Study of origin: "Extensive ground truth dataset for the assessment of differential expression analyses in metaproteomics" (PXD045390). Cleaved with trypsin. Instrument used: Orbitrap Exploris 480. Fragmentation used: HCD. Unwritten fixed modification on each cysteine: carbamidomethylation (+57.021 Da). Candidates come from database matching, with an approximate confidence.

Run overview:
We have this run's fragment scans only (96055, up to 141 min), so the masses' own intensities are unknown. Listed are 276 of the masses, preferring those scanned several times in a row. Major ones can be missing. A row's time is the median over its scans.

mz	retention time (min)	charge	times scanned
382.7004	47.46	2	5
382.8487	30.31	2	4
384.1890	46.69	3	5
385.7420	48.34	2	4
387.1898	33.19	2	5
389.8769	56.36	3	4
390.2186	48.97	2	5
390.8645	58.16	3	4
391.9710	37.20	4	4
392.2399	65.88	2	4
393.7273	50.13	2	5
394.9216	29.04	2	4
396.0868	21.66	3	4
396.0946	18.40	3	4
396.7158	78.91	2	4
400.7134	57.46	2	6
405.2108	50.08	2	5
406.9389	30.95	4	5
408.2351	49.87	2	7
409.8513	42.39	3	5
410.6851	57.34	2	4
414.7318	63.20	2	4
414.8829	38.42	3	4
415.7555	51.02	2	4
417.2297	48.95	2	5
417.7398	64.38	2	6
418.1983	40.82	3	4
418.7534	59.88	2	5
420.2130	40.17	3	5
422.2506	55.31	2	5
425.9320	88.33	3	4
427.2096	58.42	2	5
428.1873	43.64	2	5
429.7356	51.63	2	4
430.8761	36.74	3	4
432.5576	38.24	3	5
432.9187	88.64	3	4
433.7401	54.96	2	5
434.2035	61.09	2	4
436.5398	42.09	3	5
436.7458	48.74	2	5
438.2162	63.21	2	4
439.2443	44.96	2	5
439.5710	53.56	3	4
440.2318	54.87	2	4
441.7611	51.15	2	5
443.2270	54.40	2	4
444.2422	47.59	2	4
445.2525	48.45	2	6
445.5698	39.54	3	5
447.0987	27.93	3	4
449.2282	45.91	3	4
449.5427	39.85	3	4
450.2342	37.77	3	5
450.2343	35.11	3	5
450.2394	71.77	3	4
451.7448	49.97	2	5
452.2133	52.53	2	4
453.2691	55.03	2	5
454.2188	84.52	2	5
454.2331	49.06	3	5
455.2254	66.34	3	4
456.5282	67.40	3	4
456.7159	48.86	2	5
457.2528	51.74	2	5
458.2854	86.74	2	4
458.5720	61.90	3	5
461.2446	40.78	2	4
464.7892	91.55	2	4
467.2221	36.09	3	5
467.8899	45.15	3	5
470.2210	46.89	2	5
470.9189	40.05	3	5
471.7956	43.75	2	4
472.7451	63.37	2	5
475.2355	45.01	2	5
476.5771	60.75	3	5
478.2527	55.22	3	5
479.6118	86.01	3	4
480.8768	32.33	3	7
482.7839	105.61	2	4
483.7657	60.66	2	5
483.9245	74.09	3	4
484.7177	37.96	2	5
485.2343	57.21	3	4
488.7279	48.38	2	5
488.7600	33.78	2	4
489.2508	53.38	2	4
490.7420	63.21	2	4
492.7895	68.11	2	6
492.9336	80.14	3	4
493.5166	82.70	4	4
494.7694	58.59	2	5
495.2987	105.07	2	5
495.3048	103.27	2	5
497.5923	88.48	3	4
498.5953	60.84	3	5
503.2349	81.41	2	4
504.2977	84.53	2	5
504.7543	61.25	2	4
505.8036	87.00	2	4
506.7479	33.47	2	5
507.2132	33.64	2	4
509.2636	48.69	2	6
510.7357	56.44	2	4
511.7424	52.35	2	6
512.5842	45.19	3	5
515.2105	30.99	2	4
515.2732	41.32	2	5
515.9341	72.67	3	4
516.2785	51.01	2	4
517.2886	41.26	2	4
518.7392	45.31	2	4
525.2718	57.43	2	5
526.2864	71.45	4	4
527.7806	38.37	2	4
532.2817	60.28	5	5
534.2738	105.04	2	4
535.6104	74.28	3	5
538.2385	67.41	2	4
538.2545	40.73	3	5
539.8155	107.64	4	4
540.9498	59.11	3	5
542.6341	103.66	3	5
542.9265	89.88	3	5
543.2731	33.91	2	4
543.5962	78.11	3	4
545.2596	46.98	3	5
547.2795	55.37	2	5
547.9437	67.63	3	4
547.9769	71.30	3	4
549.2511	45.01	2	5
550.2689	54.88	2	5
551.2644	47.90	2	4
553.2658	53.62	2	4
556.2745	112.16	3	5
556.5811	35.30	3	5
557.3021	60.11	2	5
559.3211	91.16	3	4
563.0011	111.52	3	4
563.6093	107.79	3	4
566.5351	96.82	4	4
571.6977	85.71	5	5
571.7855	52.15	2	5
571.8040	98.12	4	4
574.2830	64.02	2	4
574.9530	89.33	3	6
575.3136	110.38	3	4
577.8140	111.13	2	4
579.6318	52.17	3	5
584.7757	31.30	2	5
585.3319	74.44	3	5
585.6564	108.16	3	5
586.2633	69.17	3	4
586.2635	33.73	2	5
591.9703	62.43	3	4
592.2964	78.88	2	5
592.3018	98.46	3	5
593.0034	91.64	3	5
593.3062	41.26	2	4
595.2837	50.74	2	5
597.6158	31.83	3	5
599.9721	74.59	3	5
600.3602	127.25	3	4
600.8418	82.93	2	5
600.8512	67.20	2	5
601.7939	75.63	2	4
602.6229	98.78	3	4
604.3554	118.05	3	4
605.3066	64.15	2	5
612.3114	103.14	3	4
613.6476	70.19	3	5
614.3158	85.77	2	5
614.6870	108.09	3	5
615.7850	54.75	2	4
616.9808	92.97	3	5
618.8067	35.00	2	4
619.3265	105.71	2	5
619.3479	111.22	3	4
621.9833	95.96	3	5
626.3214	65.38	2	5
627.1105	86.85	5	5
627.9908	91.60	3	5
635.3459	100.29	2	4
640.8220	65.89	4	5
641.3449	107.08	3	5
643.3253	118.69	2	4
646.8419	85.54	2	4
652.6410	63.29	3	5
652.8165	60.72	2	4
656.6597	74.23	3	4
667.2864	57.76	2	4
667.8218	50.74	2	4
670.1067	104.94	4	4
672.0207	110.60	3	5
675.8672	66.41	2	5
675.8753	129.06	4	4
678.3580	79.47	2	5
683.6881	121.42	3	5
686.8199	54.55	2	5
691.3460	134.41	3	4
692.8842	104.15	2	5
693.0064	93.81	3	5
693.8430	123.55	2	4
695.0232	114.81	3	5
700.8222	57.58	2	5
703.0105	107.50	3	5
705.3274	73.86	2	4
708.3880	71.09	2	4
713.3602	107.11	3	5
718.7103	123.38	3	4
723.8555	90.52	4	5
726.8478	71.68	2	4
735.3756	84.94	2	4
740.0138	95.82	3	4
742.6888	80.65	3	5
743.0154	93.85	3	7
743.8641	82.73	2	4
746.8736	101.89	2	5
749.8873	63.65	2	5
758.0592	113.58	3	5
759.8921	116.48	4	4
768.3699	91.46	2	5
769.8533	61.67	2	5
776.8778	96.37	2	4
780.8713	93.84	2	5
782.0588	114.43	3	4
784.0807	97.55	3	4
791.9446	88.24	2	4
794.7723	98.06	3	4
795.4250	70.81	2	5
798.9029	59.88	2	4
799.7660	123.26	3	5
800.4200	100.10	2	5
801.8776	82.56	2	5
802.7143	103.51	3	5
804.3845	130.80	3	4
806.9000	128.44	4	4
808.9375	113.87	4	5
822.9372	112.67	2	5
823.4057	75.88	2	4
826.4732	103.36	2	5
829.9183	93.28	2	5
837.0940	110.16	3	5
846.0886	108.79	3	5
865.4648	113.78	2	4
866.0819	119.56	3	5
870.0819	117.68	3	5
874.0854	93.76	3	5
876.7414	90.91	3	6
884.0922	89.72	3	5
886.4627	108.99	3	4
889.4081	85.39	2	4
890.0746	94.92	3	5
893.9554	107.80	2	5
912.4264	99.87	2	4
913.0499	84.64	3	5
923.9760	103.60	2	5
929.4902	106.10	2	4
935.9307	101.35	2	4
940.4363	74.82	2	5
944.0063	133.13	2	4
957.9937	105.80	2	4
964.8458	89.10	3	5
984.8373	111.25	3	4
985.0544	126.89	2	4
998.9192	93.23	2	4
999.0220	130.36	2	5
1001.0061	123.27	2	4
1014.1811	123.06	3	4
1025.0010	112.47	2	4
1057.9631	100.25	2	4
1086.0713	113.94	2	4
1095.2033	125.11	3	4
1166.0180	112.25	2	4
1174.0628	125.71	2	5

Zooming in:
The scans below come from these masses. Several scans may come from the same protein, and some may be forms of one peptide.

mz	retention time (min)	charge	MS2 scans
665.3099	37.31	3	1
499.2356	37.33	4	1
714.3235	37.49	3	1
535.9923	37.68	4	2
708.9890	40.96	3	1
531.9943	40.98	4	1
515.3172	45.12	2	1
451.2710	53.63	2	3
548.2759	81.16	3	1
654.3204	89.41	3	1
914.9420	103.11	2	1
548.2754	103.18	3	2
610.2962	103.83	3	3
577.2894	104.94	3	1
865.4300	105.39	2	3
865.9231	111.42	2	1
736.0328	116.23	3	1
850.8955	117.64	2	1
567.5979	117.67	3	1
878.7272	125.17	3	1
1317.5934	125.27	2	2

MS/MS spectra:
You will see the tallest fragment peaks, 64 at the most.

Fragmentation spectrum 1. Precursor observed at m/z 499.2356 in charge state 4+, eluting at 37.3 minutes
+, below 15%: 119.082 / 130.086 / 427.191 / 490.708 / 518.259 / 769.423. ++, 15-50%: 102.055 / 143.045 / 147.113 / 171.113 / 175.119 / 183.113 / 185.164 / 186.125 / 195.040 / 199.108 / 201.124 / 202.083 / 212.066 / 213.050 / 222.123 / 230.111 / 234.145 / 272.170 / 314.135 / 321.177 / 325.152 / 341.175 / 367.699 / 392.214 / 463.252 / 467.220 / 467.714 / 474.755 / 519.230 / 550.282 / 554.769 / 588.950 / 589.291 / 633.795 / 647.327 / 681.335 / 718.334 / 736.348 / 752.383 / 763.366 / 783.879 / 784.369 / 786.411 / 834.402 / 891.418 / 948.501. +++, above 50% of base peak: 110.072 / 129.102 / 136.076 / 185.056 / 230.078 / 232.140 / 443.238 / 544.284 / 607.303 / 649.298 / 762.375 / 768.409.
Peptide call: DNPTDSAGKCPVAHGNTPR, firm
Source protein: Catalase-peroxidase (katG, Q1M498, Rhizobium johnstonii)
Fragment assignments: 175.119 -> y(1); 272.170 -> y(2); 544.284 -> y(5); 681.335 -> y(6); 341.175 -> y(6)^2+; 752.383 -> y(7); 948.501 -> y(9); 474.755 -> y(9)^2+; 554.769 -> y(10)^2+; 647.327 -> y(12)^2+; 783.879 -> y(15)^2+; 834.402 -> y(16)^2+; 588.950 -> y(17)^3+; 230.078 -> b(2); 212.066 -> b(2)-18; 213.050 -> b(2)-17; 202.083 -> a(2); 314.135 -> internal-PTD; 110.072 -> imm H
Likely interfering peptide: YEREALEGSAASSK, 3+, precursor 499.91. Ions: 147.113 -> y(1); 234.145 -> y(2); 321.177 -> y(3); 392.214 -> y(4); 463.252 -> y(5); 550.282 -> y(6); 607.303 -> y(7); 649.298 -> b(5); 736.348 -> y(8); 762.375 -> b(6); 891.418 -> b(7)

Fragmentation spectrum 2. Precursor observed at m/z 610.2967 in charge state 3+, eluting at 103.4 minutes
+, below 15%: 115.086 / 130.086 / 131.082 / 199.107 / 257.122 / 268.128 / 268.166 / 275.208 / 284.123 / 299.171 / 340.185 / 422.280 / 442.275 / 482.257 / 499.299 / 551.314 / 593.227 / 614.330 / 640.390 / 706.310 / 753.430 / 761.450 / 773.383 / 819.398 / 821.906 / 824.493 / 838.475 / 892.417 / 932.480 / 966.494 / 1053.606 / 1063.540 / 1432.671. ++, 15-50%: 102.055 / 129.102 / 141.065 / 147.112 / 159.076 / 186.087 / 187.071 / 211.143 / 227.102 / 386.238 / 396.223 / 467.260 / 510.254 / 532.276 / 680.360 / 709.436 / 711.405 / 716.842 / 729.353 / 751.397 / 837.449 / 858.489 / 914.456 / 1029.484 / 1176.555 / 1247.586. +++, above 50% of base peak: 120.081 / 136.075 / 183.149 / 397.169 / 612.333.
Peptide call: ADPLGQAFDYAEEFKK, firm
Source protein: Catalase-peroxidase (katG, Q1M498, Rhizobium johnstonii)
Fragment assignments: 147.112 -> y(1); 275.208 -> y(2); 422.280 -> y(3); 551.314 -> y(4); 680.360 -> y(5); 751.397 -> y(6); 914.456 -> y(7); 1029.484 -> y(8); 1176.555 -> y(9); 1247.586 -> y(10); 1432.671 -> y(12); 716.842 -> y(12)^2+; 773.383 -> y(13)^2+; 821.906 -> y(14)^2+; 187.071 -> b(2); 284.123 -> b(3); 129.102 -> y(1)-18; 130.086 -> y(1)-17; 159.076 -> a(2); 257.122 -> internal-GQA; 268.166 -> internal-PLG; 299.171 -> internal-LGQ; 396.223 -> internal-PLGQ; 467.260 -> internal-PLGQA; 614.330 -> internal-PLGQAF; 102.055 -> imm E; 120.081 -> imm F; 136.075 -> imm Y
Likely interfering peptide: NPDEHIILPEIISKEPLGPAVR, 4+, precursor 610.09. Ions: 442.275 -> y(4); 499.299 -> y(5); 593.227 -> b(5); 706.310 -> b(6); 709.436 -> y(7); 819.398 -> b(7); 838.475 -> y(8); 932.480 -> b(8); 1053.606 -> y(10)

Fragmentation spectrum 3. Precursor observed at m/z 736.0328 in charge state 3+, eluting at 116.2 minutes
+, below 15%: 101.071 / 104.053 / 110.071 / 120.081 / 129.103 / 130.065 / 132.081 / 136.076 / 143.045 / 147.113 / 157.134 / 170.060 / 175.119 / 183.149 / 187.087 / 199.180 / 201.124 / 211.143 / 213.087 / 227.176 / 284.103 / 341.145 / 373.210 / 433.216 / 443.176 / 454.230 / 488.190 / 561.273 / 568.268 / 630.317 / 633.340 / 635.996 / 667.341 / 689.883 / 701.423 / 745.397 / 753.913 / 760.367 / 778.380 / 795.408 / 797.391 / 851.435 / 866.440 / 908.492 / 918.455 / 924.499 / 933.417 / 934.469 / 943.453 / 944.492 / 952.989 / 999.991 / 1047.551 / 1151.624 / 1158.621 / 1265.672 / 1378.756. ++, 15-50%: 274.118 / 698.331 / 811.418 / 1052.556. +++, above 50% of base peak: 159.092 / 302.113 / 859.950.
Peptide call: DWWPDQLNVQILHQNSGR, firm
Source protein: Catalase-peroxidase (katG, Q1M498, Rhizobium johnstonii)
Fragment assignments: 175.119 -> y(1); 433.216 -> y(4); 561.273 -> y(5); 698.331 -> y(6); 811.418 -> y(7); 924.499 -> y(8); 1052.556 -> y(9); 1151.624 -> y(10); 1265.672 -> y(11); 633.340 -> y(11)^2+; 1378.756 -> y(12); 689.883 -> y(12)^2+; 753.913 -> y(13)^2+; 859.950 -> y(15)^2+; 952.989 -> y(16)^2+; 302.113 -> b(2); 488.190 -> b(3); 745.397 -> y(13)-17^2+; 851.435 -> y(15)-17^2+; 284.103 -> b(2)-18; 274.118 -> a(2); 199.180 -> internal-IL-28; 213.087 -> internal-PD; 227.176 -> internal-IL; 341.145 -> internal-PDQ; 454.230 -> internal-PDQL; 667.341 -> internal-PDQLNV; 101.071 -> imm Q; 110.071 -> imm H; 159.092 -> imm W

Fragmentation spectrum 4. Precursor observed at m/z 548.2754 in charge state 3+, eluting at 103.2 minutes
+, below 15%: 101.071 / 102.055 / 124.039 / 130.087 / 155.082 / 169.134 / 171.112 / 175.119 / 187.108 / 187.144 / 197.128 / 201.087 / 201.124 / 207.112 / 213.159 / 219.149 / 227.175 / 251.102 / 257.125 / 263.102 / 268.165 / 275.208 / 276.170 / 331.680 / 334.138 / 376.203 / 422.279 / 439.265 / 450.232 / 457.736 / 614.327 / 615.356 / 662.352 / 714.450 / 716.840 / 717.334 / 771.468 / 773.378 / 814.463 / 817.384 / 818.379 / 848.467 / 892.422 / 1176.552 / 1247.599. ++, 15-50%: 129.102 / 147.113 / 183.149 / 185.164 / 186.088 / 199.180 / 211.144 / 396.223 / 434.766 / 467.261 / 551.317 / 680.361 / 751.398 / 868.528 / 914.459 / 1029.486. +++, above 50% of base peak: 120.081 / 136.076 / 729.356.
Against scan 2, the neutral mass is about 186.06 Da lighter. The peaks in common include scan 2's y(5), y(6), y(7), y(8), y(9), y(10), y(12)^2+ and y(13)^2+.
Peptide call: PLGQAFDYAEEFKK, firm
Source protein: Catalase-peroxidase (katG, Q1M498, Rhizobium johnstonii)
Fragment assignments: 147.113 -> y(1); 275.208 -> y(2); 422.279 -> y(3); 551.317 -> y(4); 680.361 -> y(5); 751.398 -> y(6); 376.203 -> y(6)^2+; 914.459 -> y(7); 457.736 -> y(7)^2+; 1029.486 -> y(8); 1176.552 -> y(9); 1247.599 -> y(10); 716.840 -> y(12)^2+; 773.378 -> y(13)^2+; 211.144 -> b(2); 268.165 -> b(3); 396.223 -> b(4); 467.261 -> b(5); 614.327 -> b(6); 729.356 -> b(7); 892.422 -> b(8); 129.102 -> y(1)-18; 130.087 -> y(1)-17; 662.352 -> y(5)-18; 331.680 -> y(5)-18^2+; 450.232 -> b(5)-17; 183.149 -> a(2); 439.265 -> a(5); 171.112 -> internal-LG; 186.088 -> internal-GQ; 201.087 -> internal-AE; 257.125 -> internal-GQA; 263.102 -> internal-FD; 276.170 -> internal-FK; 334.138 -> internal-AFD; 101.071 -> imm Q; 102.055 -> imm E; 120.081 -> imm F; 136.076 -> imm Y

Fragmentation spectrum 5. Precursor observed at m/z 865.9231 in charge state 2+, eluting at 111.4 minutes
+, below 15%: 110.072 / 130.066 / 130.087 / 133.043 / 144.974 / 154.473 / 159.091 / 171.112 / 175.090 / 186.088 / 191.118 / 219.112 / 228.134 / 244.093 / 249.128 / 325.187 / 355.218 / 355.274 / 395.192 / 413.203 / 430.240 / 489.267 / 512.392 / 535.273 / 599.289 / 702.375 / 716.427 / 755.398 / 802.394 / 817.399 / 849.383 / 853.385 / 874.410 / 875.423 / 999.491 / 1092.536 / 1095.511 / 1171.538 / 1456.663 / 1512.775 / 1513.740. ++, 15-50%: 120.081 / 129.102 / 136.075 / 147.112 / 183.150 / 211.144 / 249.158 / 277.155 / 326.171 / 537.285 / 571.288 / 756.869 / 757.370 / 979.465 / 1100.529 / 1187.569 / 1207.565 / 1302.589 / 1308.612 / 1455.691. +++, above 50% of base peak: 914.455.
Peptide call: FAPLN[Deamidated]SWPDNVNLDK, firm
Source protein: Catalase-peroxidase (katG, Q1M498, Rhizobium johnstonii)
Fragment assignments: 147.112 -> y(1); 489.267 -> y(4); 702.375 -> y(6); 1100.529 -> y(9); 1187.569 -> y(10); 1302.589 -> y(11); 756.869 -> y(13)^2+; 219.112 -> b(2); 817.399 -> b(7); 914.455 -> b(8); 129.102 -> y(1)-18; 130.087 -> y(1)-17; 191.118 -> a(2); 326.171 -> internal-PLN[Deamidated]; 413.203 -> internal-PLN[Deamidated]S; 120.081 -> imm F; 159.091 -> imm W; 757.370 -> y(13)^2+ isotope

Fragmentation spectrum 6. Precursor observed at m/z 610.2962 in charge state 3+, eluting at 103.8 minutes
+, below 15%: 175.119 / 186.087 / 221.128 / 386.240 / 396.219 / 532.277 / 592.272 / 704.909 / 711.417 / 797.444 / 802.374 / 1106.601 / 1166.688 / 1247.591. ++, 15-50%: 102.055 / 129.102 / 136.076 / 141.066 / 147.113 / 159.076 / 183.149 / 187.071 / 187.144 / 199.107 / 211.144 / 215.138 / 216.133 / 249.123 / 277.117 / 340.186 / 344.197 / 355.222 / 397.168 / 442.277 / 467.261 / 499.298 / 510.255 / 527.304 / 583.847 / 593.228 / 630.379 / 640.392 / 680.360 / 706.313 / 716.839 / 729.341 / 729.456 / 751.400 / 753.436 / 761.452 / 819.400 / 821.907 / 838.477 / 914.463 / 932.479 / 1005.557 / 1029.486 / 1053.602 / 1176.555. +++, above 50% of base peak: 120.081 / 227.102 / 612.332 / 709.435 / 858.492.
Same precursor as scan 2 and at about the same time. Shared peaks include scan 2's y(5), y(6), y(7), y(8), y(9), y(10), y(12)^2+ and y(14)^2+.
Peptide call: ADPLGQAFDYAEEFKK, firm
Source protein: Catalase-peroxidase (katG, Q1M498, Rhizobium johnstonii)
Fragment assignments: 147.113 -> y(1); 680.360 -> y(5); 751.400 -> y(6); 914.463 -> y(7); 1029.486 -> y(8); 1176.555 -> y(9); 1247.591 -> y(10); 716.839 -> y(12)^2+; 821.907 -> y(14)^2+; 187.071 -> b(2); 129.102 -> y(1)-18; 159.076 -> a(2); 102.055 -> imm E; 120.081 -> imm F; 136.076 -> imm Y
Likely interfering peptide: NPDEHIILPEIISKEPLGPAVR, 4+, precursor 610.09. Ions: 175.119 -> y(1); 442.277 -> y(4); 499.298 -> y(5); 593.228 -> b(5); 706.313 -> b(6); 709.435 -> y(7); 819.400 -> b(7); 838.477 -> y(8); 932.479 -> b(8); 1053.602 -> y(10); 1166.688 -> y(11)

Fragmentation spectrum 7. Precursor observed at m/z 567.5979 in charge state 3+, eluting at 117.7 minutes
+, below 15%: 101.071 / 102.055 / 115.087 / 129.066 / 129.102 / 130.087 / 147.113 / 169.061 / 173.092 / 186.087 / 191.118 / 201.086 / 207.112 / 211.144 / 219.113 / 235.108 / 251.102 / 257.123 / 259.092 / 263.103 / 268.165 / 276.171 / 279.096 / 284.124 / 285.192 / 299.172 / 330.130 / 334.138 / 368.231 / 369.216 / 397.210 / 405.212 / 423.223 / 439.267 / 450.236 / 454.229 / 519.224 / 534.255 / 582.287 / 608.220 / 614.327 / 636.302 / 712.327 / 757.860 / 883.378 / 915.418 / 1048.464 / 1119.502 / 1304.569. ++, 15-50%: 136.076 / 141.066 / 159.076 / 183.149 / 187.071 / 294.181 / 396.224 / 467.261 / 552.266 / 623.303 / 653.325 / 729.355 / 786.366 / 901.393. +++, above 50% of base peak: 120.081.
Relative to scan 6, this peptide measures about 128.09 Da lighter. Shared peaks include that scan's b(2) and y(1). Shifted by that mass: that scan's y(5) to 552.266 (y(4) here), y(6) to 623.303 (y(5) here), y(7) to 786.366 (y(6) here), y(8) to 901.393 (y(7) here), y(9) to 1048.464 (y(8) here).
Peptide call: ADPLGQAFDYAEEFK, firm
Source protein: Catalase-peroxidase (katG, Q1M498, Rhizobium johnstonii)
Fragment assignments: 147.113 -> y(1); 294.181 -> y(2); 423.223 -> y(3); 552.266 -> y(4); 623.303 -> y(5); 786.366 -> y(6); 901.393 -> y(7); 1048.464 -> y(8); 1119.502 -> y(9); 1304.569 -> y(11); 757.860 -> y(13)^2+; 187.071 -> b(2); 284.124 -> b(3); 397.210 -> b(4); 454.229 -> b(5); 582.287 -> b(6); 653.325 -> b(7); 915.418 -> b(9); 129.102 -> y(1)-18; 130.087 -> y(1)-17; 276.171 -> y(2)-18; 405.212 -> y(3)-18; 534.255 -> y(4)-18; 883.378 -> y(7)-18; 169.061 -> b(2)-18; 636.302 -> b(7)-17; 159.076 -> a(2); 369.216 -> a(4); 173.092 -> internal-AE-28; 183.149 -> internal-PL-28; 186.087 -> internal-GQ; 191.118 -> internal-AF-28; 201.086 -> internal-AE; 207.112 -> internal-YA-28; 211.144 -> internal-PL; 219.113 -> internal-AF; 235.108 -> internal-YA; 251.102 -> internal-DY-28; 257.123 -> internal-GQA; 259.092 -> internal-EE; 263.103 -> internal-FD; 268.165 -> internal-PLG; 279.096 -> internal-DY; 299.172 -> internal-LGQ; 330.130 -> internal-AEE; 334.138 -> internal-AFD; 396.224 -> internal-PLGQ; 467.261 -> internal-PLGQA; 614.327 -> internal-PLGQAF; 101.071 -> imm Q; 102.055 -> imm E; 120.081 -> imm F; 136.076 -> imm Y

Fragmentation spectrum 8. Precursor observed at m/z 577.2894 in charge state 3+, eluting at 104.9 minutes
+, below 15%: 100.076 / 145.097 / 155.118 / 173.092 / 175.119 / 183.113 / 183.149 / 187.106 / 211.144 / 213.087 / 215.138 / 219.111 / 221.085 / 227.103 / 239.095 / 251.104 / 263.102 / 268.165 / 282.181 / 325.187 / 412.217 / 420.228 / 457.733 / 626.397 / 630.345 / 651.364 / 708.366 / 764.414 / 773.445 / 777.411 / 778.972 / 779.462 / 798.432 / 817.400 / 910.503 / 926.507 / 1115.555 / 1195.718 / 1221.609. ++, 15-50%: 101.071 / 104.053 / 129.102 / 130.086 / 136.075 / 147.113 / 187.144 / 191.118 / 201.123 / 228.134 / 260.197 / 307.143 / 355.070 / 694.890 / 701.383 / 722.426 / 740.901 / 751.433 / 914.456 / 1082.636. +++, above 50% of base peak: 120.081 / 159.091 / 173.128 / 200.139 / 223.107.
Peptide call: FAPLNSWPDNVNLDK, good
Source protein: Catalase-peroxidase (katG, Q1M498, Rhizobium johnstonii)
Fragment assignments: 147.113 -> y(1); 817.400 -> y(7); 914.456 -> y(8); 457.733 -> y(8)^2+; 219.111 -> b(2); 129.102 -> y(1)-18; 130.086 -> y(1)-17; 191.118 -> a(2); 282.181 -> internal-APL; 325.187 -> internal-PLN; 412.217 -> internal-PLNS; 120.081 -> imm F; 159.091 -> imm W

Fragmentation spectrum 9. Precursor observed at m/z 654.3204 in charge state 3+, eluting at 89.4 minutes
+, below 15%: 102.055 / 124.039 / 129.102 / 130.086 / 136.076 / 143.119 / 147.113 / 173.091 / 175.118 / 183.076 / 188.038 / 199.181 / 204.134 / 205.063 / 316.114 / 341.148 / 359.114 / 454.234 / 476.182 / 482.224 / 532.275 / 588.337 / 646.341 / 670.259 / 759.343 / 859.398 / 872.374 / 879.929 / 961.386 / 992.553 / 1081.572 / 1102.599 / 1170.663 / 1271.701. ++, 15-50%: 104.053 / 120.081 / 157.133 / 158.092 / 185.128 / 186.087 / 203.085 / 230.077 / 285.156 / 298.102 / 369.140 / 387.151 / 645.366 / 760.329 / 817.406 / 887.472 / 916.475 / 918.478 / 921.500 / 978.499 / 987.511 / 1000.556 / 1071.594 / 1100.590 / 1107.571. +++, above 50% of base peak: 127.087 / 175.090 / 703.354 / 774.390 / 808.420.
Peptide call: AMNDEETVALIAGGHTFGK, firm
Source protein: Catalase-peroxidase (katG, Q1M498, Rhizobium johnstonii)
Fragment assignments: 147.113 -> y(1); 204.134 -> y(2); 703.354 -> y(7); 774.390 -> y(8); 887.472 -> y(9); 1000.556 -> y(10); 1071.594 -> y(11); 1170.663 -> y(12); 1271.701 -> y(13); 879.929 -> y(17)^2+; 203.085 -> b(2); 961.386 -> b(9); 129.102 -> y(1)-18; 130.086 -> y(1)-17; 175.090 -> a(2); 186.087 -> internal-AGG; 102.055 -> imm E; 104.053 -> imm M; 120.081 -> imm F

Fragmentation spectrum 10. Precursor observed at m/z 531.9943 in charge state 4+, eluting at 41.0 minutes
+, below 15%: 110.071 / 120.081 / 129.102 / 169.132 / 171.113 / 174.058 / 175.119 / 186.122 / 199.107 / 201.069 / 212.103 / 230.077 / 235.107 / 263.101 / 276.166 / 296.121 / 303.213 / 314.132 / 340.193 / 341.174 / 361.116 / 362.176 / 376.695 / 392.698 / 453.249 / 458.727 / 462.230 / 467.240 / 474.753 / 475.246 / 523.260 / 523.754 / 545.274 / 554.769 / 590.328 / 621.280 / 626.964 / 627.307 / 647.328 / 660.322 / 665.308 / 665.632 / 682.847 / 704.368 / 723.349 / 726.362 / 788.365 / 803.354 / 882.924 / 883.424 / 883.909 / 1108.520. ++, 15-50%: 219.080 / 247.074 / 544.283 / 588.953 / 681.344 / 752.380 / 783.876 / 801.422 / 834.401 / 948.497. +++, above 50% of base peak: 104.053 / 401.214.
Relative to scan 1, the neutral mass is about 131.03 Da heavier. Shared peaks include scan 1's y(7), y(9), y(9)^2+, y(10)^2+, y(12)^2+, y(15)^2+, y(16)^2+ and y(17)^3+. Shifted by that mass: that scan's b(2) to 361.116 (b(3) here).
Peptide call: MDNPTDSAGKCPVAHGNTPR, firm
Source protein: Catalase-peroxidase (katG, Q1M498, Rhizobium johnstonii)
Fragment assignments: 175.119 -> y(1); 544.283 -> y(5); 681.344 -> y(6); 341.174 -> y(6)^2+; 752.380 -> y(7); 376.695 -> y(7)^2+; 948.497 -> y(9); 474.753 -> y(9)^2+; 1108.520 -> y(10); 554.769 -> y(10)^2+; 647.328 -> y(12)^2+; 682.847 -> y(13)^2+; 726.362 -> y(14)^2+; 783.876 -> y(15)^2+; 834.401 -> y(16)^2+; 882.924 -> y(17)^2+; 588.953 -> y(17)^3+; 626.964 -> y(18)^3+; 665.308 -> y(19)^3+; 247.074 -> b(2); 361.116 -> b(3); 219.080 -> a(2); 171.113 -> internal-VA; 186.122 -> internal-GK; 199.107 -> internal-PT; 212.103 -> internal-NP; 230.077 -> internal-DN; 314.132 -> internal-PTD; 104.053 -> imm M; 110.071 -> imm H; 883.424 -> y(17)^2+ isotope

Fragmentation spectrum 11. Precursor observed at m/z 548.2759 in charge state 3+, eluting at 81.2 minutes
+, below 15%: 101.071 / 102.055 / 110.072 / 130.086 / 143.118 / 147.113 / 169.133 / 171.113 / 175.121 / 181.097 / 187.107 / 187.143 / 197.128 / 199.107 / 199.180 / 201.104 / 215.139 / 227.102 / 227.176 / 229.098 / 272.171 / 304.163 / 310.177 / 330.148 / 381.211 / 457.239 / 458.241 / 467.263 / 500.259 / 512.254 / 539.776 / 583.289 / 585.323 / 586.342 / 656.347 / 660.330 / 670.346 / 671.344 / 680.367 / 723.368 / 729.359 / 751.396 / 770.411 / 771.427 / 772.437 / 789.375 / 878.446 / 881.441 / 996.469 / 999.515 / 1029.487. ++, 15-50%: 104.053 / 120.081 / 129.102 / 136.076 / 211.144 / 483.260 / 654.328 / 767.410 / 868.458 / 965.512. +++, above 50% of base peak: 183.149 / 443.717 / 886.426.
Same precursor as scan 4, but 22 min earlier. Recurring here: that scan's b(2), b(5), b(7), y(1), y(5), y(6) and y(8).
Peptide call: PLGQAFDYAEEFKK, good
Source protein: Catalase-peroxidase (katG, Q1M498, Rhizobium johnstonii)
Fragment assignments: 147.113 -> y(1); 680.367 -> y(5); 751.396 -> y(6); 1029.487 -> y(8); 211.144 -> b(2); 467.263 -> b(5); 729.359 -> b(7); 129.102 -> y(1)-18; 130.086 -> y(1)-17; 183.149 -> a(2); 101.071 -> imm Q; 102.055 -> imm E; 120.081 -> imm F; 136.076 -> imm Y

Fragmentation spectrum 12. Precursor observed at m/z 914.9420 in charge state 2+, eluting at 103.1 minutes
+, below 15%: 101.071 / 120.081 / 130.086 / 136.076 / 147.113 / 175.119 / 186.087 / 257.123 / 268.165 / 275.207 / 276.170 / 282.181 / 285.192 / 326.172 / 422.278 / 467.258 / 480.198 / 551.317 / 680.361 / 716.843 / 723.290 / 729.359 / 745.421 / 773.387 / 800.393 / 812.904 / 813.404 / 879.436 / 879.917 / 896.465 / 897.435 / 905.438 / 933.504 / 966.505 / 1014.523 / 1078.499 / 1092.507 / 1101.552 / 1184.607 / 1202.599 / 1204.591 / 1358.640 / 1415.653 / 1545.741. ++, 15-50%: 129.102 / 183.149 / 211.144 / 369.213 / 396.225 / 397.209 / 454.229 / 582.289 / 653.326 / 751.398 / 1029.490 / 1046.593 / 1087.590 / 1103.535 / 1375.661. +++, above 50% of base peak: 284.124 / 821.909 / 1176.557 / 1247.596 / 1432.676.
The same neutral mass as scan 2, in a different charge state and at about the same time. The peaks in common include scan 2's y(6), y(8), y(9), y(10), y(12), y(12)^2+, y(13)^2+ and y(14)^2+.
Peptide call: ADPLGQAFDYAEEFKK, firm
Source protein: Catalase-peroxidase (katG, Q1M498, Rhizobium johnstonii)
Fragment assignments: 147.113 -> y(1); 275.207 -> y(2); 422.278 -> y(3); 551.317 -> y(4); 680.361 -> y(5); 751.398 -> y(6); 1029.490 -> y(8); 1176.557 -> y(9); 1247.596 -> y(10); 1375.661 -> y(11); 1432.676 -> y(12); 716.843 -> y(12)^2+; 773.387 -> y(13)^2+; 821.909 -> y(14)^2+; 284.124 -> b(3); 397.209 -> b(4); 454.229 -> b(5); 582.289 -> b(6); 653.326 -> b(7); 800.393 -> b(8); 129.102 -> y(1)-18; 130.086 -> y(1)-17; 897.435 -> y(7)-17; 1358.640 -> y(11)-17; 1415.653 -> y(12)-17; 812.904 -> y(14)-18^2+; 813.404 -> y(14)-17^2+; 369.213 -> a(4); 183.149 -> internal-PL-28; 186.087 -> internal-GQ; 211.144 -> internal-PL; 257.123 -> internal-GQA; 268.165 -> internal-PLG; 276.170 -> internal-FK; 326.172 -> internal-DPL; 396.225 -> internal-PLGQ; 101.071 -> imm Q; 120.081 -> imm F; 136.076 -> imm Y

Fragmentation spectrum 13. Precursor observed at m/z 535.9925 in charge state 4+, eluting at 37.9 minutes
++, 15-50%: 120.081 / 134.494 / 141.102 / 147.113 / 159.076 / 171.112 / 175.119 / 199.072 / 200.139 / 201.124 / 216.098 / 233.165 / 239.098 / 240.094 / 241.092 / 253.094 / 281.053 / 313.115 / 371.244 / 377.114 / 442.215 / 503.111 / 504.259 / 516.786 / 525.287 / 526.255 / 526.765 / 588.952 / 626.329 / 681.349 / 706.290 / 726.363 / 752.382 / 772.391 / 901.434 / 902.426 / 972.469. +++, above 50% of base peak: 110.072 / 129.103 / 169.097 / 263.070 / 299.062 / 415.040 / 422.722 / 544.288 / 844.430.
Compared with scan 10, this peptide measures about 15.99 Da heavier. The peaks in common include that scan's y(1), y(5), y(6), y(7), y(14)^2+ and y(17)^3+. Moved by the same mass: that scan's b(2) to 263.070, b(3) to 377.114.
Peptide call: M[Oxidation]DNPTDSAGKCPVAHGNTPR, good
Source protein: Catalase-peroxidase (katG, Q1M498, Rhizobium johnstonii)
Fragment assignments: 175.119 -> y(1); 544.288 -> y(5); 681.349 -> y(6); 752.382 -> y(7); 726.363 -> y(14)^2+; 588.952 -> y(17)^3+; 263.070 -> b(2); 377.114 -> b(3); 199.072 -> b(2)-64; 313.115 -> b(3)-64; 216.098 -> internal-SAG; 110.072 -> imm H

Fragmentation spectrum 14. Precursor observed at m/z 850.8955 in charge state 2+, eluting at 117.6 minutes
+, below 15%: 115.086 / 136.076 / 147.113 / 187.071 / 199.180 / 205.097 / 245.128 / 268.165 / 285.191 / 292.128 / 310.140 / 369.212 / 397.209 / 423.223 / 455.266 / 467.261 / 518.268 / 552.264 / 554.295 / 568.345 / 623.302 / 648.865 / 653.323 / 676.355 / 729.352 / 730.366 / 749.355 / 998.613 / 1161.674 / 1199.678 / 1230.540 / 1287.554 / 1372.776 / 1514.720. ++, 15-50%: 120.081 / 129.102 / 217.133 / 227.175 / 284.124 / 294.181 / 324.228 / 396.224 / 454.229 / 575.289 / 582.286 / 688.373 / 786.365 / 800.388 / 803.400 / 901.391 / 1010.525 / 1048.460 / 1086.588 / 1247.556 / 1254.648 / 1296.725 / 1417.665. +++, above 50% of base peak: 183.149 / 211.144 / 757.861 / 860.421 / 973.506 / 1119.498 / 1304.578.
Same neutral mass as scan 7, in a different charge state and at about the same time. Shared peaks include that scan's y(4), y(5), y(6), y(7), y(8), y(9), y(11) and y(13)^2+.
Peptide call: ADPLGQAFDYAEEFK, firm
Source protein: Catalase-peroxidase (katG, Q1M498, Rhizobium johnstonii)
Fragment assignments: 147.113 -> y(1); 294.181 -> y(2); 423.223 -> y(3); 552.264 -> y(4); 623.302 -> y(5); 786.365 -> y(6); 901.391 -> y(7); 1048.460 -> y(8); 1119.498 -> y(9); 1247.556 -> y(10); 1304.578 -> y(11); 1417.665 -> y(12); 1514.720 -> y(13); 757.861 -> y(13)^2+; 187.071 -> b(2); 284.124 -> b(3); 397.209 -> b(4); 454.229 -> b(5); 582.286 -> b(6); 653.323 -> b(7); 800.388 -> b(8); 129.102 -> y(1)-18; 1230.540 -> y(10)-17; 1287.554 -> y(11)-17; 369.212 -> a(4); 554.295 -> a(6); 183.149 -> internal-PL-28; 211.144 -> internal-PL; 268.165 -> internal-PLG; 396.224 -> internal-PLGQ; 467.261 -> internal-PLGQA; 120.081 -> imm F; 136.076 -> imm Y
Likely interfering peptide: SKPNNSTAPLPFPILIGDIGGTNAR, 3+, precursor 850.79. Ions: 518.268 -> y(5); 575.289 -> y(6); 688.373 -> y(7); 729.352 -> b(7); 803.400 -> y(8); 860.421 -> y(9); 973.506 -> y(10); 1010.525 -> b(10); 1086.588 -> y(11); 1199.678 -> y(12); 1254.648 -> b(12); 1296.725 -> y(13)

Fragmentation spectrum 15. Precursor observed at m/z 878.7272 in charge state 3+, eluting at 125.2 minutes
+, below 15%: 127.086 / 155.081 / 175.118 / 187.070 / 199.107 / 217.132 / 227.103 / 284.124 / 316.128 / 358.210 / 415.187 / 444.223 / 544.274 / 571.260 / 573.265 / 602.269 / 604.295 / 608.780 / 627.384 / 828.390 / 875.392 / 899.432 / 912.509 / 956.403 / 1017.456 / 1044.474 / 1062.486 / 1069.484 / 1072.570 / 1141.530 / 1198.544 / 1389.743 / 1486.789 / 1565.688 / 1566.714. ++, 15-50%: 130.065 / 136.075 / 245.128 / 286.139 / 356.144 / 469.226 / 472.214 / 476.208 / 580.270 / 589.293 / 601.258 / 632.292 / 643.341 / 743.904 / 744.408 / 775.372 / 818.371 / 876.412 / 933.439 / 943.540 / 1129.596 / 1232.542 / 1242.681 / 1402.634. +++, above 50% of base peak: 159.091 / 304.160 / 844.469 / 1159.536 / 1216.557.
Peptide call: ADVWEPEELYWGPEGTWLGDER, firm
Source protein: Catalase-peroxidase (katG, Q1M498, Rhizobium johnstonii)
Fragment assignments: 175.118 -> y(1); 304.160 -> y(2); 476.208 -> y(4); 589.293 -> y(5); 775.372 -> y(6); 876.412 -> y(7); 933.439 -> y(8); 1062.486 -> y(9); 1159.536 -> y(10); 580.270 -> y(10)^2+; 1216.557 -> y(11); 608.780 -> y(11)^2+; 1402.634 -> y(12); 1565.688 -> y(13); 1017.456 -> y(17)^2+; 187.070 -> b(2); 286.139 -> b(3); 472.214 -> b(4); 601.258 -> b(5); 956.403 -> b(8); 1069.484 -> b(9); 1232.542 -> b(10); 1044.474 -> y(9)-18; 1141.530 -> y(10)-18; 571.260 -> y(10)-18^2+; 1198.544 -> y(11)-18; 444.223 -> a(4); 573.265 -> a(5); 127.086 -> internal-GP-28; 155.081 -> internal-GP; 199.107 -> internal-EP-28; 227.103 -> internal-EP; 284.124 -> internal-GPE; 316.128 -> internal-WE; 356.144 -> internal-EPE; 469.226 -> internal-PEEL; 632.292 -> internal-PEELY; 818.371 -> internal-PEELYW; 136.075 -> imm Y; 159.091 -> imm W

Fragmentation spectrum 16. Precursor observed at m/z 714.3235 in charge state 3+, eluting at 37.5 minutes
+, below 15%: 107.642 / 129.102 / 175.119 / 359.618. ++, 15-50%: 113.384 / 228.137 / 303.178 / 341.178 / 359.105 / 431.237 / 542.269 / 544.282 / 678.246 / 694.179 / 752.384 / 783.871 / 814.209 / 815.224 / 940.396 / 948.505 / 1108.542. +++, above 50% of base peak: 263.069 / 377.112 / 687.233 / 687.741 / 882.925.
The same neutral mass as scan 13, at another charge and at about the same time. Shared peaks include scan 13's b(2), b(3), y(1), y(5) and y(7).
Peptide call: M[Oxidation]DNPTDSAGKCPVAHGNTPR, good
Source protein: Catalase-peroxidase (katG, Q1M498, Rhizobium johnstonii)
Fragment assignments: 175.119 -> y(1); 544.282 -> y(5); 341.178 -> y(6)^2+; 752.384 -> y(7); 948.505 -> y(9); 1108.542 -> y(10); 783.871 -> y(15)^2+; 882.925 -> y(17)^2+; 263.069 -> b(2); 377.112 -> b(3); 359.105 -> b(3)-18

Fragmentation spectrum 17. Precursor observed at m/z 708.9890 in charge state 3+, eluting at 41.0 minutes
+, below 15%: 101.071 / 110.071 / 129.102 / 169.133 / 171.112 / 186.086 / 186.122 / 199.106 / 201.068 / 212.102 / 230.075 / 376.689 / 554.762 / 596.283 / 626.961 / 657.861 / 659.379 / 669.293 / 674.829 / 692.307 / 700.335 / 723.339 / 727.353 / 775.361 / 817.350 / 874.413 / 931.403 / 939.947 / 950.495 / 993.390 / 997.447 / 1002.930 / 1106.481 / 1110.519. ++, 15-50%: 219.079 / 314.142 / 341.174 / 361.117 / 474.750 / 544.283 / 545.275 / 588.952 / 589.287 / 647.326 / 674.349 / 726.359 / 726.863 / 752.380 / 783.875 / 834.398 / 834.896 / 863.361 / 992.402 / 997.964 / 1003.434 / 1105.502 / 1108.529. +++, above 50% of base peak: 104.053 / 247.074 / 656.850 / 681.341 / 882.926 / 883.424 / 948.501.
Same neutral mass as scan 10, at another charge and at about the same time. Shared peaks include scan 10's y(10)^2+, y(12)^2+, y(14)^2+, y(15)^2+, y(16)^2+, y(17)^2+, y(17)^3+ and y(18)^3+.
Peptide call: MDNPTDSAGKCPVAHGNTPR, firm
Source protein: Catalase-peroxidase (katG, Q1M498, Rhizobium johnstonii)
Fragment assignments: 544.283 -> y(5); 681.341 -> y(6); 341.174 -> y(6)^2+; 752.380 -> y(7); 376.689 -> y(7)^2+; 948.501 -> y(9); 474.750 -> y(9)^2+; 1108.529 -> y(10); 554.762 -> y(10)^2+; 647.326 -> y(12)^2+; 726.359 -> y(14)^2+; 783.875 -> y(15)^2+; 834.398 -> y(16)^2+; 882.926 -> y(17)^2+; 588.952 -> y(17)^3+; 939.947 -> y(18)^2+; 626.961 -> y(18)^3+; 247.074 -> b(2); 361.117 -> b(3); 775.361 -> y(15)-17^2+; 874.413 -> y(17)-17^2+; 219.079 -> a(2); 171.112 -> internal-VA; 186.122 -> internal-GK; 199.106 -> internal-PT; 212.102 -> internal-NP; 230.075 -> internal-DN; 104.053 -> imm M; 110.071 -> imm H; 589.287 -> y(17)^3+ isotope; 726.863 -> y(14)^2+ isotope; 834.896 -> y(16)^2+ isotope; 883.424 -> y(17)^2+ isotope

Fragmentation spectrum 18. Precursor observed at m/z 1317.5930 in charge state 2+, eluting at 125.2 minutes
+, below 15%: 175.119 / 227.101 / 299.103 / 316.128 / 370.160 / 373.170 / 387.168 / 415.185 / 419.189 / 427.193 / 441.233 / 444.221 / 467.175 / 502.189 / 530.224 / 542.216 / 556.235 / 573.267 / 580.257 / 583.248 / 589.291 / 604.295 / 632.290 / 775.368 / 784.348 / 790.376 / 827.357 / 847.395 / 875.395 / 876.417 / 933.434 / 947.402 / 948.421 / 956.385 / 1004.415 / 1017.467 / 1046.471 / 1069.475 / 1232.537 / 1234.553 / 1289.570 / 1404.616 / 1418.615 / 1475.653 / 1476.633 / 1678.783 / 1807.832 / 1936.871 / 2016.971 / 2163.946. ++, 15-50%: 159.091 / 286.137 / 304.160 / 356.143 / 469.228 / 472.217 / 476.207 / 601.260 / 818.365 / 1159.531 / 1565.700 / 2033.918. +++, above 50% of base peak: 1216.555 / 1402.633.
The same neutral mass as scan 15, in a different charge state and at about the same time. Recurring here: that scan's y(6), y(7), y(8), y(10), y(11), y(12), y(13) and y(17)^2+.
Peptide call: ADVWEPEELYWGPEGTWLGDER, firm
Source protein: Catalase-peroxidase (katG, Q1M498, Rhizobium johnstonii)
Fragment assignments: 175.119 -> y(1); 304.160 -> y(2); 419.189 -> y(3); 476.207 -> y(4); 589.291 -> y(5); 775.368 -> y(6); 876.417 -> y(7); 933.434 -> y(8); 1159.531 -> y(10); 1216.555 -> y(11); 1402.633 -> y(12); 1565.700 -> y(13); 1678.783 -> y(14); 1807.832 -> y(15); 1936.871 -> y(16); 2033.918 -> y(17); 1017.467 -> y(17)^2+; 286.137 -> b(3); 472.217 -> b(4); 601.260 -> b(5); 827.357 -> b(7); 956.385 -> b(8); 1069.475 -> b(9); 1232.537 -> b(10); 1418.615 -> b(11); 1475.653 -> b(12); 583.248 -> b(5)-18; 444.221 -> a(4); 573.267 -> a(5); 227.101 -> internal-EP; 316.128 -> internal-WE; 356.143 -> internal-EPE; 469.228 -> internal-PEEL; 530.224 -> internal-DVWE; 632.290 -> internal-PEELY; 818.365 -> internal-PEELYW; 159.091 -> imm W

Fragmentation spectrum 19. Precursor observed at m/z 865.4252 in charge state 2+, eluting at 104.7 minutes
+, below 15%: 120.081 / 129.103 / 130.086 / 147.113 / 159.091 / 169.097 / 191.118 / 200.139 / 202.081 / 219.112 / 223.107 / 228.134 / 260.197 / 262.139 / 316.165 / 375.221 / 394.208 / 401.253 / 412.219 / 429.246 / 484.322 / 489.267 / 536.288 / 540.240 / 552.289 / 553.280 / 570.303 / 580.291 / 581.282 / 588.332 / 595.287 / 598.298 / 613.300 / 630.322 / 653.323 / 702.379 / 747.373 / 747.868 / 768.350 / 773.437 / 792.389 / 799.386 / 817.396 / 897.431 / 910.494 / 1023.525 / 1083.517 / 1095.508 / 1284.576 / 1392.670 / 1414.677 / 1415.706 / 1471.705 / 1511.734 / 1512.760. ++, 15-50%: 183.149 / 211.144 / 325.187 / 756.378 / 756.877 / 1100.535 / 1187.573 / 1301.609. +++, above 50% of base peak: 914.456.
Same neutral mass as scan 8, in a different charge state and at about the same time. Shared peaks include that scan's b(2), y(1), y(7) and y(8).
Peptide call: FAPLNSWPDNVNLDK, good
Source protein: Catalase-peroxidase (katG, Q1M498, Rhizobium johnstonii)
Fragment assignments: 147.113 -> y(1); 262.139 -> y(2); 375.221 -> y(3); 489.267 -> y(4); 588.332 -> y(5); 702.379 -> y(6); 817.396 -> y(7); 914.456 -> y(8); 1100.535 -> y(9); 1187.573 -> y(10); 1301.609 -> y(11); 1414.677 -> y(12); 1511.734 -> y(13); 756.378 -> y(13)^2+; 219.112 -> b(2); 316.165 -> b(3); 429.246 -> b(4); 630.322 -> b(6); 129.103 -> y(1)-18; 130.086 -> y(1)-17; 897.431 -> y(8)-17; 1083.517 -> y(9)-17; 1284.576 -> y(11)-17; 747.373 -> y(13)-18^2+; 747.868 -> y(13)-17^2+; 613.300 -> b(6)-17; 799.386 -> b(7)-17; 191.118 -> a(2); 401.253 -> a(4); 169.097 -> internal-AP; 183.149 -> internal-PL-28; 200.139 -> internal-LN-28; 202.081 -> internal-NS; 211.144 -> internal-PL; 228.134 -> internal-LN; 325.187 -> internal-PLN; 412.219 -> internal-PLNS; 540.240 -> internal-PDNVN; 598.298 -> internal-PLNSW; 653.323 -> internal-PDNVNL; 120.081 -> imm F; 159.091 -> imm W; 756.877 -> y(13)^2+ isotope

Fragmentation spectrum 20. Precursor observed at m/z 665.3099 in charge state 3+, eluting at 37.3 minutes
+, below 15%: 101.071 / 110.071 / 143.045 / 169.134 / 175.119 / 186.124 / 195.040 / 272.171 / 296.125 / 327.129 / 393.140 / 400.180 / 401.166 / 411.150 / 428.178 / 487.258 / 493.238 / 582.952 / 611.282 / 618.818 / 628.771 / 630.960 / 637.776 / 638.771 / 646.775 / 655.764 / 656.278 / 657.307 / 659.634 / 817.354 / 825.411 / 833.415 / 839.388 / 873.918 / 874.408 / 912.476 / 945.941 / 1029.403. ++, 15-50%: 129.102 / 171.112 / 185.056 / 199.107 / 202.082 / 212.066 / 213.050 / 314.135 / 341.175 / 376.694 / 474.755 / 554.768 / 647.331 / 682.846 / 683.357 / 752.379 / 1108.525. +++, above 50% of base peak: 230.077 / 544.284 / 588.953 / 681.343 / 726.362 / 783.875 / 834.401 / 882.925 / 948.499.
The same neutral mass as scan 1, at another charge and at about the same time. Shared peaks include that scan's y(7), y(9), y(9)^2+, y(10)^2+, y(12)^2+, y(15)^2+, y(16)^2+ and y(17)^3+.
Peptide call: DNPTDSAGKCPVAHGNTPR, firm
Source protein: Catalase-peroxidase (katG, Q1M498, Rhizobium johnstonii)
Fragment assignments: 175.119 -> y(1); 272.171 -> y(2); 487.258 -> y(4); 544.284 -> y(5); 681.343 -> y(6); 341.175 -> y(6)^2+; 752.379 -> y(7); 376.694 -> y(7)^2+; 948.499 -> y(9); 474.755 -> y(9)^2+; 1108.525 -> y(10); 554.768 -> y(10)^2+; 618.818 -> y(11)^2+; 647.331 -> y(12)^2+; 682.846 -> y(13)^2+; 726.362 -> y(14)^2+; 783.875 -> y(15)^2+; 834.401 -> y(16)^2+; 882.925 -> y(17)^2+; 588.953 -> y(17)^3+; 230.077 -> b(2); 327.129 -> b(3); 428.178 -> b(4); 873.918 -> y(17)-18^2+; 874.408 -> y(17)-17^2+; 212.066 -> b(2)-18; 213.050 -> b(2)-17; 411.150 -> b(4)-17; 1029.403 -> b(10)-17; 202.082 -> a(2); 400.180 -> a(4); 659.634 -> precursor-17^3+; 171.112 -> internal-VA; 186.124 -> internal-GK; 199.107 -> internal-PT; 296.125 -> internal-PTD-18; 314.135 -> internal-PTD; 401.166 -> internal-PTDS; 110.071 -> imm H

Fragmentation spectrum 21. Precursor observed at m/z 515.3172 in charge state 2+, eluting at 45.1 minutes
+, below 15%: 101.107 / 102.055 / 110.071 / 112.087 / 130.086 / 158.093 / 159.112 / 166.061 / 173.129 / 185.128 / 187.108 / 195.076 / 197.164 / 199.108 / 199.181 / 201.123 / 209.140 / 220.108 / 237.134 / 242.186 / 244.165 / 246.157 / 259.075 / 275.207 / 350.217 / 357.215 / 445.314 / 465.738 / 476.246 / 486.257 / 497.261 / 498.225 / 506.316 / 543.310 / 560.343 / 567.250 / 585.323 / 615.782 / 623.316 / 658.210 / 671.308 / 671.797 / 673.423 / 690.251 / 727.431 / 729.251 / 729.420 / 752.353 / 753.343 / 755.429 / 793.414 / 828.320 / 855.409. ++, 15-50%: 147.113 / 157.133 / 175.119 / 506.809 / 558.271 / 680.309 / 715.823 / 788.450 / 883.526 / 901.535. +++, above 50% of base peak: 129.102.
Peptide call: KLDLDGLKK, good; else KIDLDGLKK, speculative
The I/L forms fit the peaks equally well.
Source protein: Catalase-peroxidase (katG, Q1M498, Rhizobium johnstonii)
Fragment assignments, assuming the first: 147.113 -> y(1); 275.207 -> y(2); 445.314 -> y(4); 560.343 -> y(5); 673.423 -> y(6); 788.450 -> y(7); 901.535 -> y(8); 242.186 -> b(2); 357.215 -> b(3); 585.323 -> b(5); 755.429 -> b(7); 883.526 -> b(8); 129.102 -> y(1)-18; 130.086 -> y(1)-17; 543.310 -> y(5)-17; 101.107 -> a(1); 727.431 -> a(7); 506.316 -> precursor-18^2+; 506.809 -> precursor-17^2+

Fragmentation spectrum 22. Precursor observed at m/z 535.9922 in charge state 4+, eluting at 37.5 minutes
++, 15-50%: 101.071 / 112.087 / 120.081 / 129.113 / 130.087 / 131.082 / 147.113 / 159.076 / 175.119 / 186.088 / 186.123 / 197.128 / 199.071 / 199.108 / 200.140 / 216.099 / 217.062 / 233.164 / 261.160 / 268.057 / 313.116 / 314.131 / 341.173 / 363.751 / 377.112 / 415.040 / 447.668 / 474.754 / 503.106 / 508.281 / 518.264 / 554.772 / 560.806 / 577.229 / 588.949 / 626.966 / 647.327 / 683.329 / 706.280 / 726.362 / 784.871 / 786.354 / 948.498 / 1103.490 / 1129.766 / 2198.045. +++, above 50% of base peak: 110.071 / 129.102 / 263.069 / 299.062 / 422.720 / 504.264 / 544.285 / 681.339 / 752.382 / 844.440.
The same precursor as scan 13 and at about the same time. The peaks in common include scan 13's b(2), b(3), y(1), y(5), y(6), y(7), y(14)^2+ and y(17)^3+.
Peptide call: M[Oxidation]DNPTDSAGKCPVAHGNTPR, firm
Source protein: Catalase-peroxidase (katG, Q1M498, Rhizobium johnstonii)
Fragment assignments: 175.119 -> y(1); 544.285 -> y(5); 681.339 -> y(6); 341.173 -> y(6)^2+; 752.382 -> y(7); 948.498 -> y(9); 474.754 -> y(9)^2+; 554.772 -> y(10)^2+; 647.327 -> y(12)^2+; 726.362 -> y(14)^2+; 588.949 -> y(17)^3+; 626.966 -> y(18)^3+; 263.069 -> b(2); 377.112 -> b(3); 199.071 -> b(2)-64; 313.116 -> b(3)-64; 216.099 -> internal-SAG; 110.071 -> imm H; 112.087 -> imm R-17; 129.113 -> imm R

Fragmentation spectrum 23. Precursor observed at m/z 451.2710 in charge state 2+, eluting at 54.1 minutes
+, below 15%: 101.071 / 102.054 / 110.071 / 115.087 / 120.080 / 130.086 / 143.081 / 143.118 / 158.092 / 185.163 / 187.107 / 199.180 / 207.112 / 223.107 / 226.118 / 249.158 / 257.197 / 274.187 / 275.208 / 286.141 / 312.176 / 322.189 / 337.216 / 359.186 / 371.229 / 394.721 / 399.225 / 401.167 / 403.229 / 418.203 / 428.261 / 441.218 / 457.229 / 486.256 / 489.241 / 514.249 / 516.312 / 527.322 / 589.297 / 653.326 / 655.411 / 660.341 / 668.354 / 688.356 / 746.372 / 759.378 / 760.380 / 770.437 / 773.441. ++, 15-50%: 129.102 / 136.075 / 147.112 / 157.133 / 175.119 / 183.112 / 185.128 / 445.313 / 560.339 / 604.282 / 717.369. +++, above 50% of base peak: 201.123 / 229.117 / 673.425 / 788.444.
Relative to scan 21, this peptide measures about 128.09 Da lighter. Recurring here: that scan's y(1), y(2), y(4), y(5), y(6) and y(7). Shifted by that mass: scan 21's b(3) to 229.117 (b(2) here), b(5) to 457.229 (b(4) here).
Peptide call: LDLDGLKK, good; else IDLDGLKK, speculative
The I/L forms fit the peaks equally well.
Source protein: Catalase-peroxidase (katG, Q1M498, Rhizobium johnstonii)
Fragment assignments, assuming the first: 147.112 -> y(1); 275.208 -> y(2); 445.313 -> y(4); 560.339 -> y(5); 673.425 -> y(6); 337.216 -> y(6)^2+; 788.444 -> y(7); 229.117 -> b(2); 457.229 -> b(4); 514.249 -> b(5); 129.102 -> y(1)-18; 130.086 -> y(1)-17; 257.197 -> y(2)-18; 655.411 -> y(6)-18; 770.437 -> y(7)-18; 201.123 -> a(2); 486.256 -> a(5); 286.141 -> internal-LDG; 399.225 -> internal-LDGL; 401.167 -> internal-DLDG

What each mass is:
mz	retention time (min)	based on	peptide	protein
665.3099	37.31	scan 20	DNPTDSAGKCPVAHGNTPR	katG
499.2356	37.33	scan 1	DNPTDSAGKCPVAHGNTPR	katG
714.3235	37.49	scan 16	M[Oxidation]DNPTDSAGKCPVAHGNTPR	katG
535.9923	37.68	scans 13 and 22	M[Oxidation]DNPTDSAGKCPVAHGNTPR	katG
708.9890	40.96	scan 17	MDNPTDSAGKCPVAHGNTPR	katG
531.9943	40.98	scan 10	MDNPTDSAGKCPVAHGNTPR	katG
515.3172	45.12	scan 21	KLDLDGLKK	katG
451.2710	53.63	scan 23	LDLDGLKK	katG
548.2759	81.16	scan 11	PLGQAFDYAEEFKK	katG
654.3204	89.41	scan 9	AMNDEETVALIAGGHTFGK	katG
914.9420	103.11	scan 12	ADPLGQAFDYAEEFKK	katG
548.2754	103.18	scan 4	PLGQAFDYAEEFKK	katG
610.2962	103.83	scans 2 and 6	ADPLGQAFDYAEEFKK	katG
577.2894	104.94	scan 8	FAPLNSWPDNVNLDK	katG
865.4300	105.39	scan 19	FAPLNSWPDNVNLDK	katG
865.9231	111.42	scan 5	FAPLN[Deamidated]SWPDNVNLDK	katG
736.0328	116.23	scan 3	DWWPDQLNVQILHQNSGR	katG
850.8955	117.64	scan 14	ADPLGQAFDYAEEFK	katG
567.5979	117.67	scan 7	ADPLGQAFDYAEEFK	katG
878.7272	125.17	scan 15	ADVWEPEELYWGPEGTWLGDER	katG
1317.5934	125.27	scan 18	ADVWEPEELYWGPEGTWLGDER	katG

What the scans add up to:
- Scans 1, 2, 3, 4, 5, 6, 7, 8, 9, 10, 11, 12, 13, 14, 15, 16, 17, 18, 19, 20, 21, 22 and 23: 11 peptides of Catalase-peroxidase (katG, Q1M498, Rhizobium johnstonii). These scans cover residues 1-20, 26-67, 118-132, 177-198 and 245-263 of its 726 residues.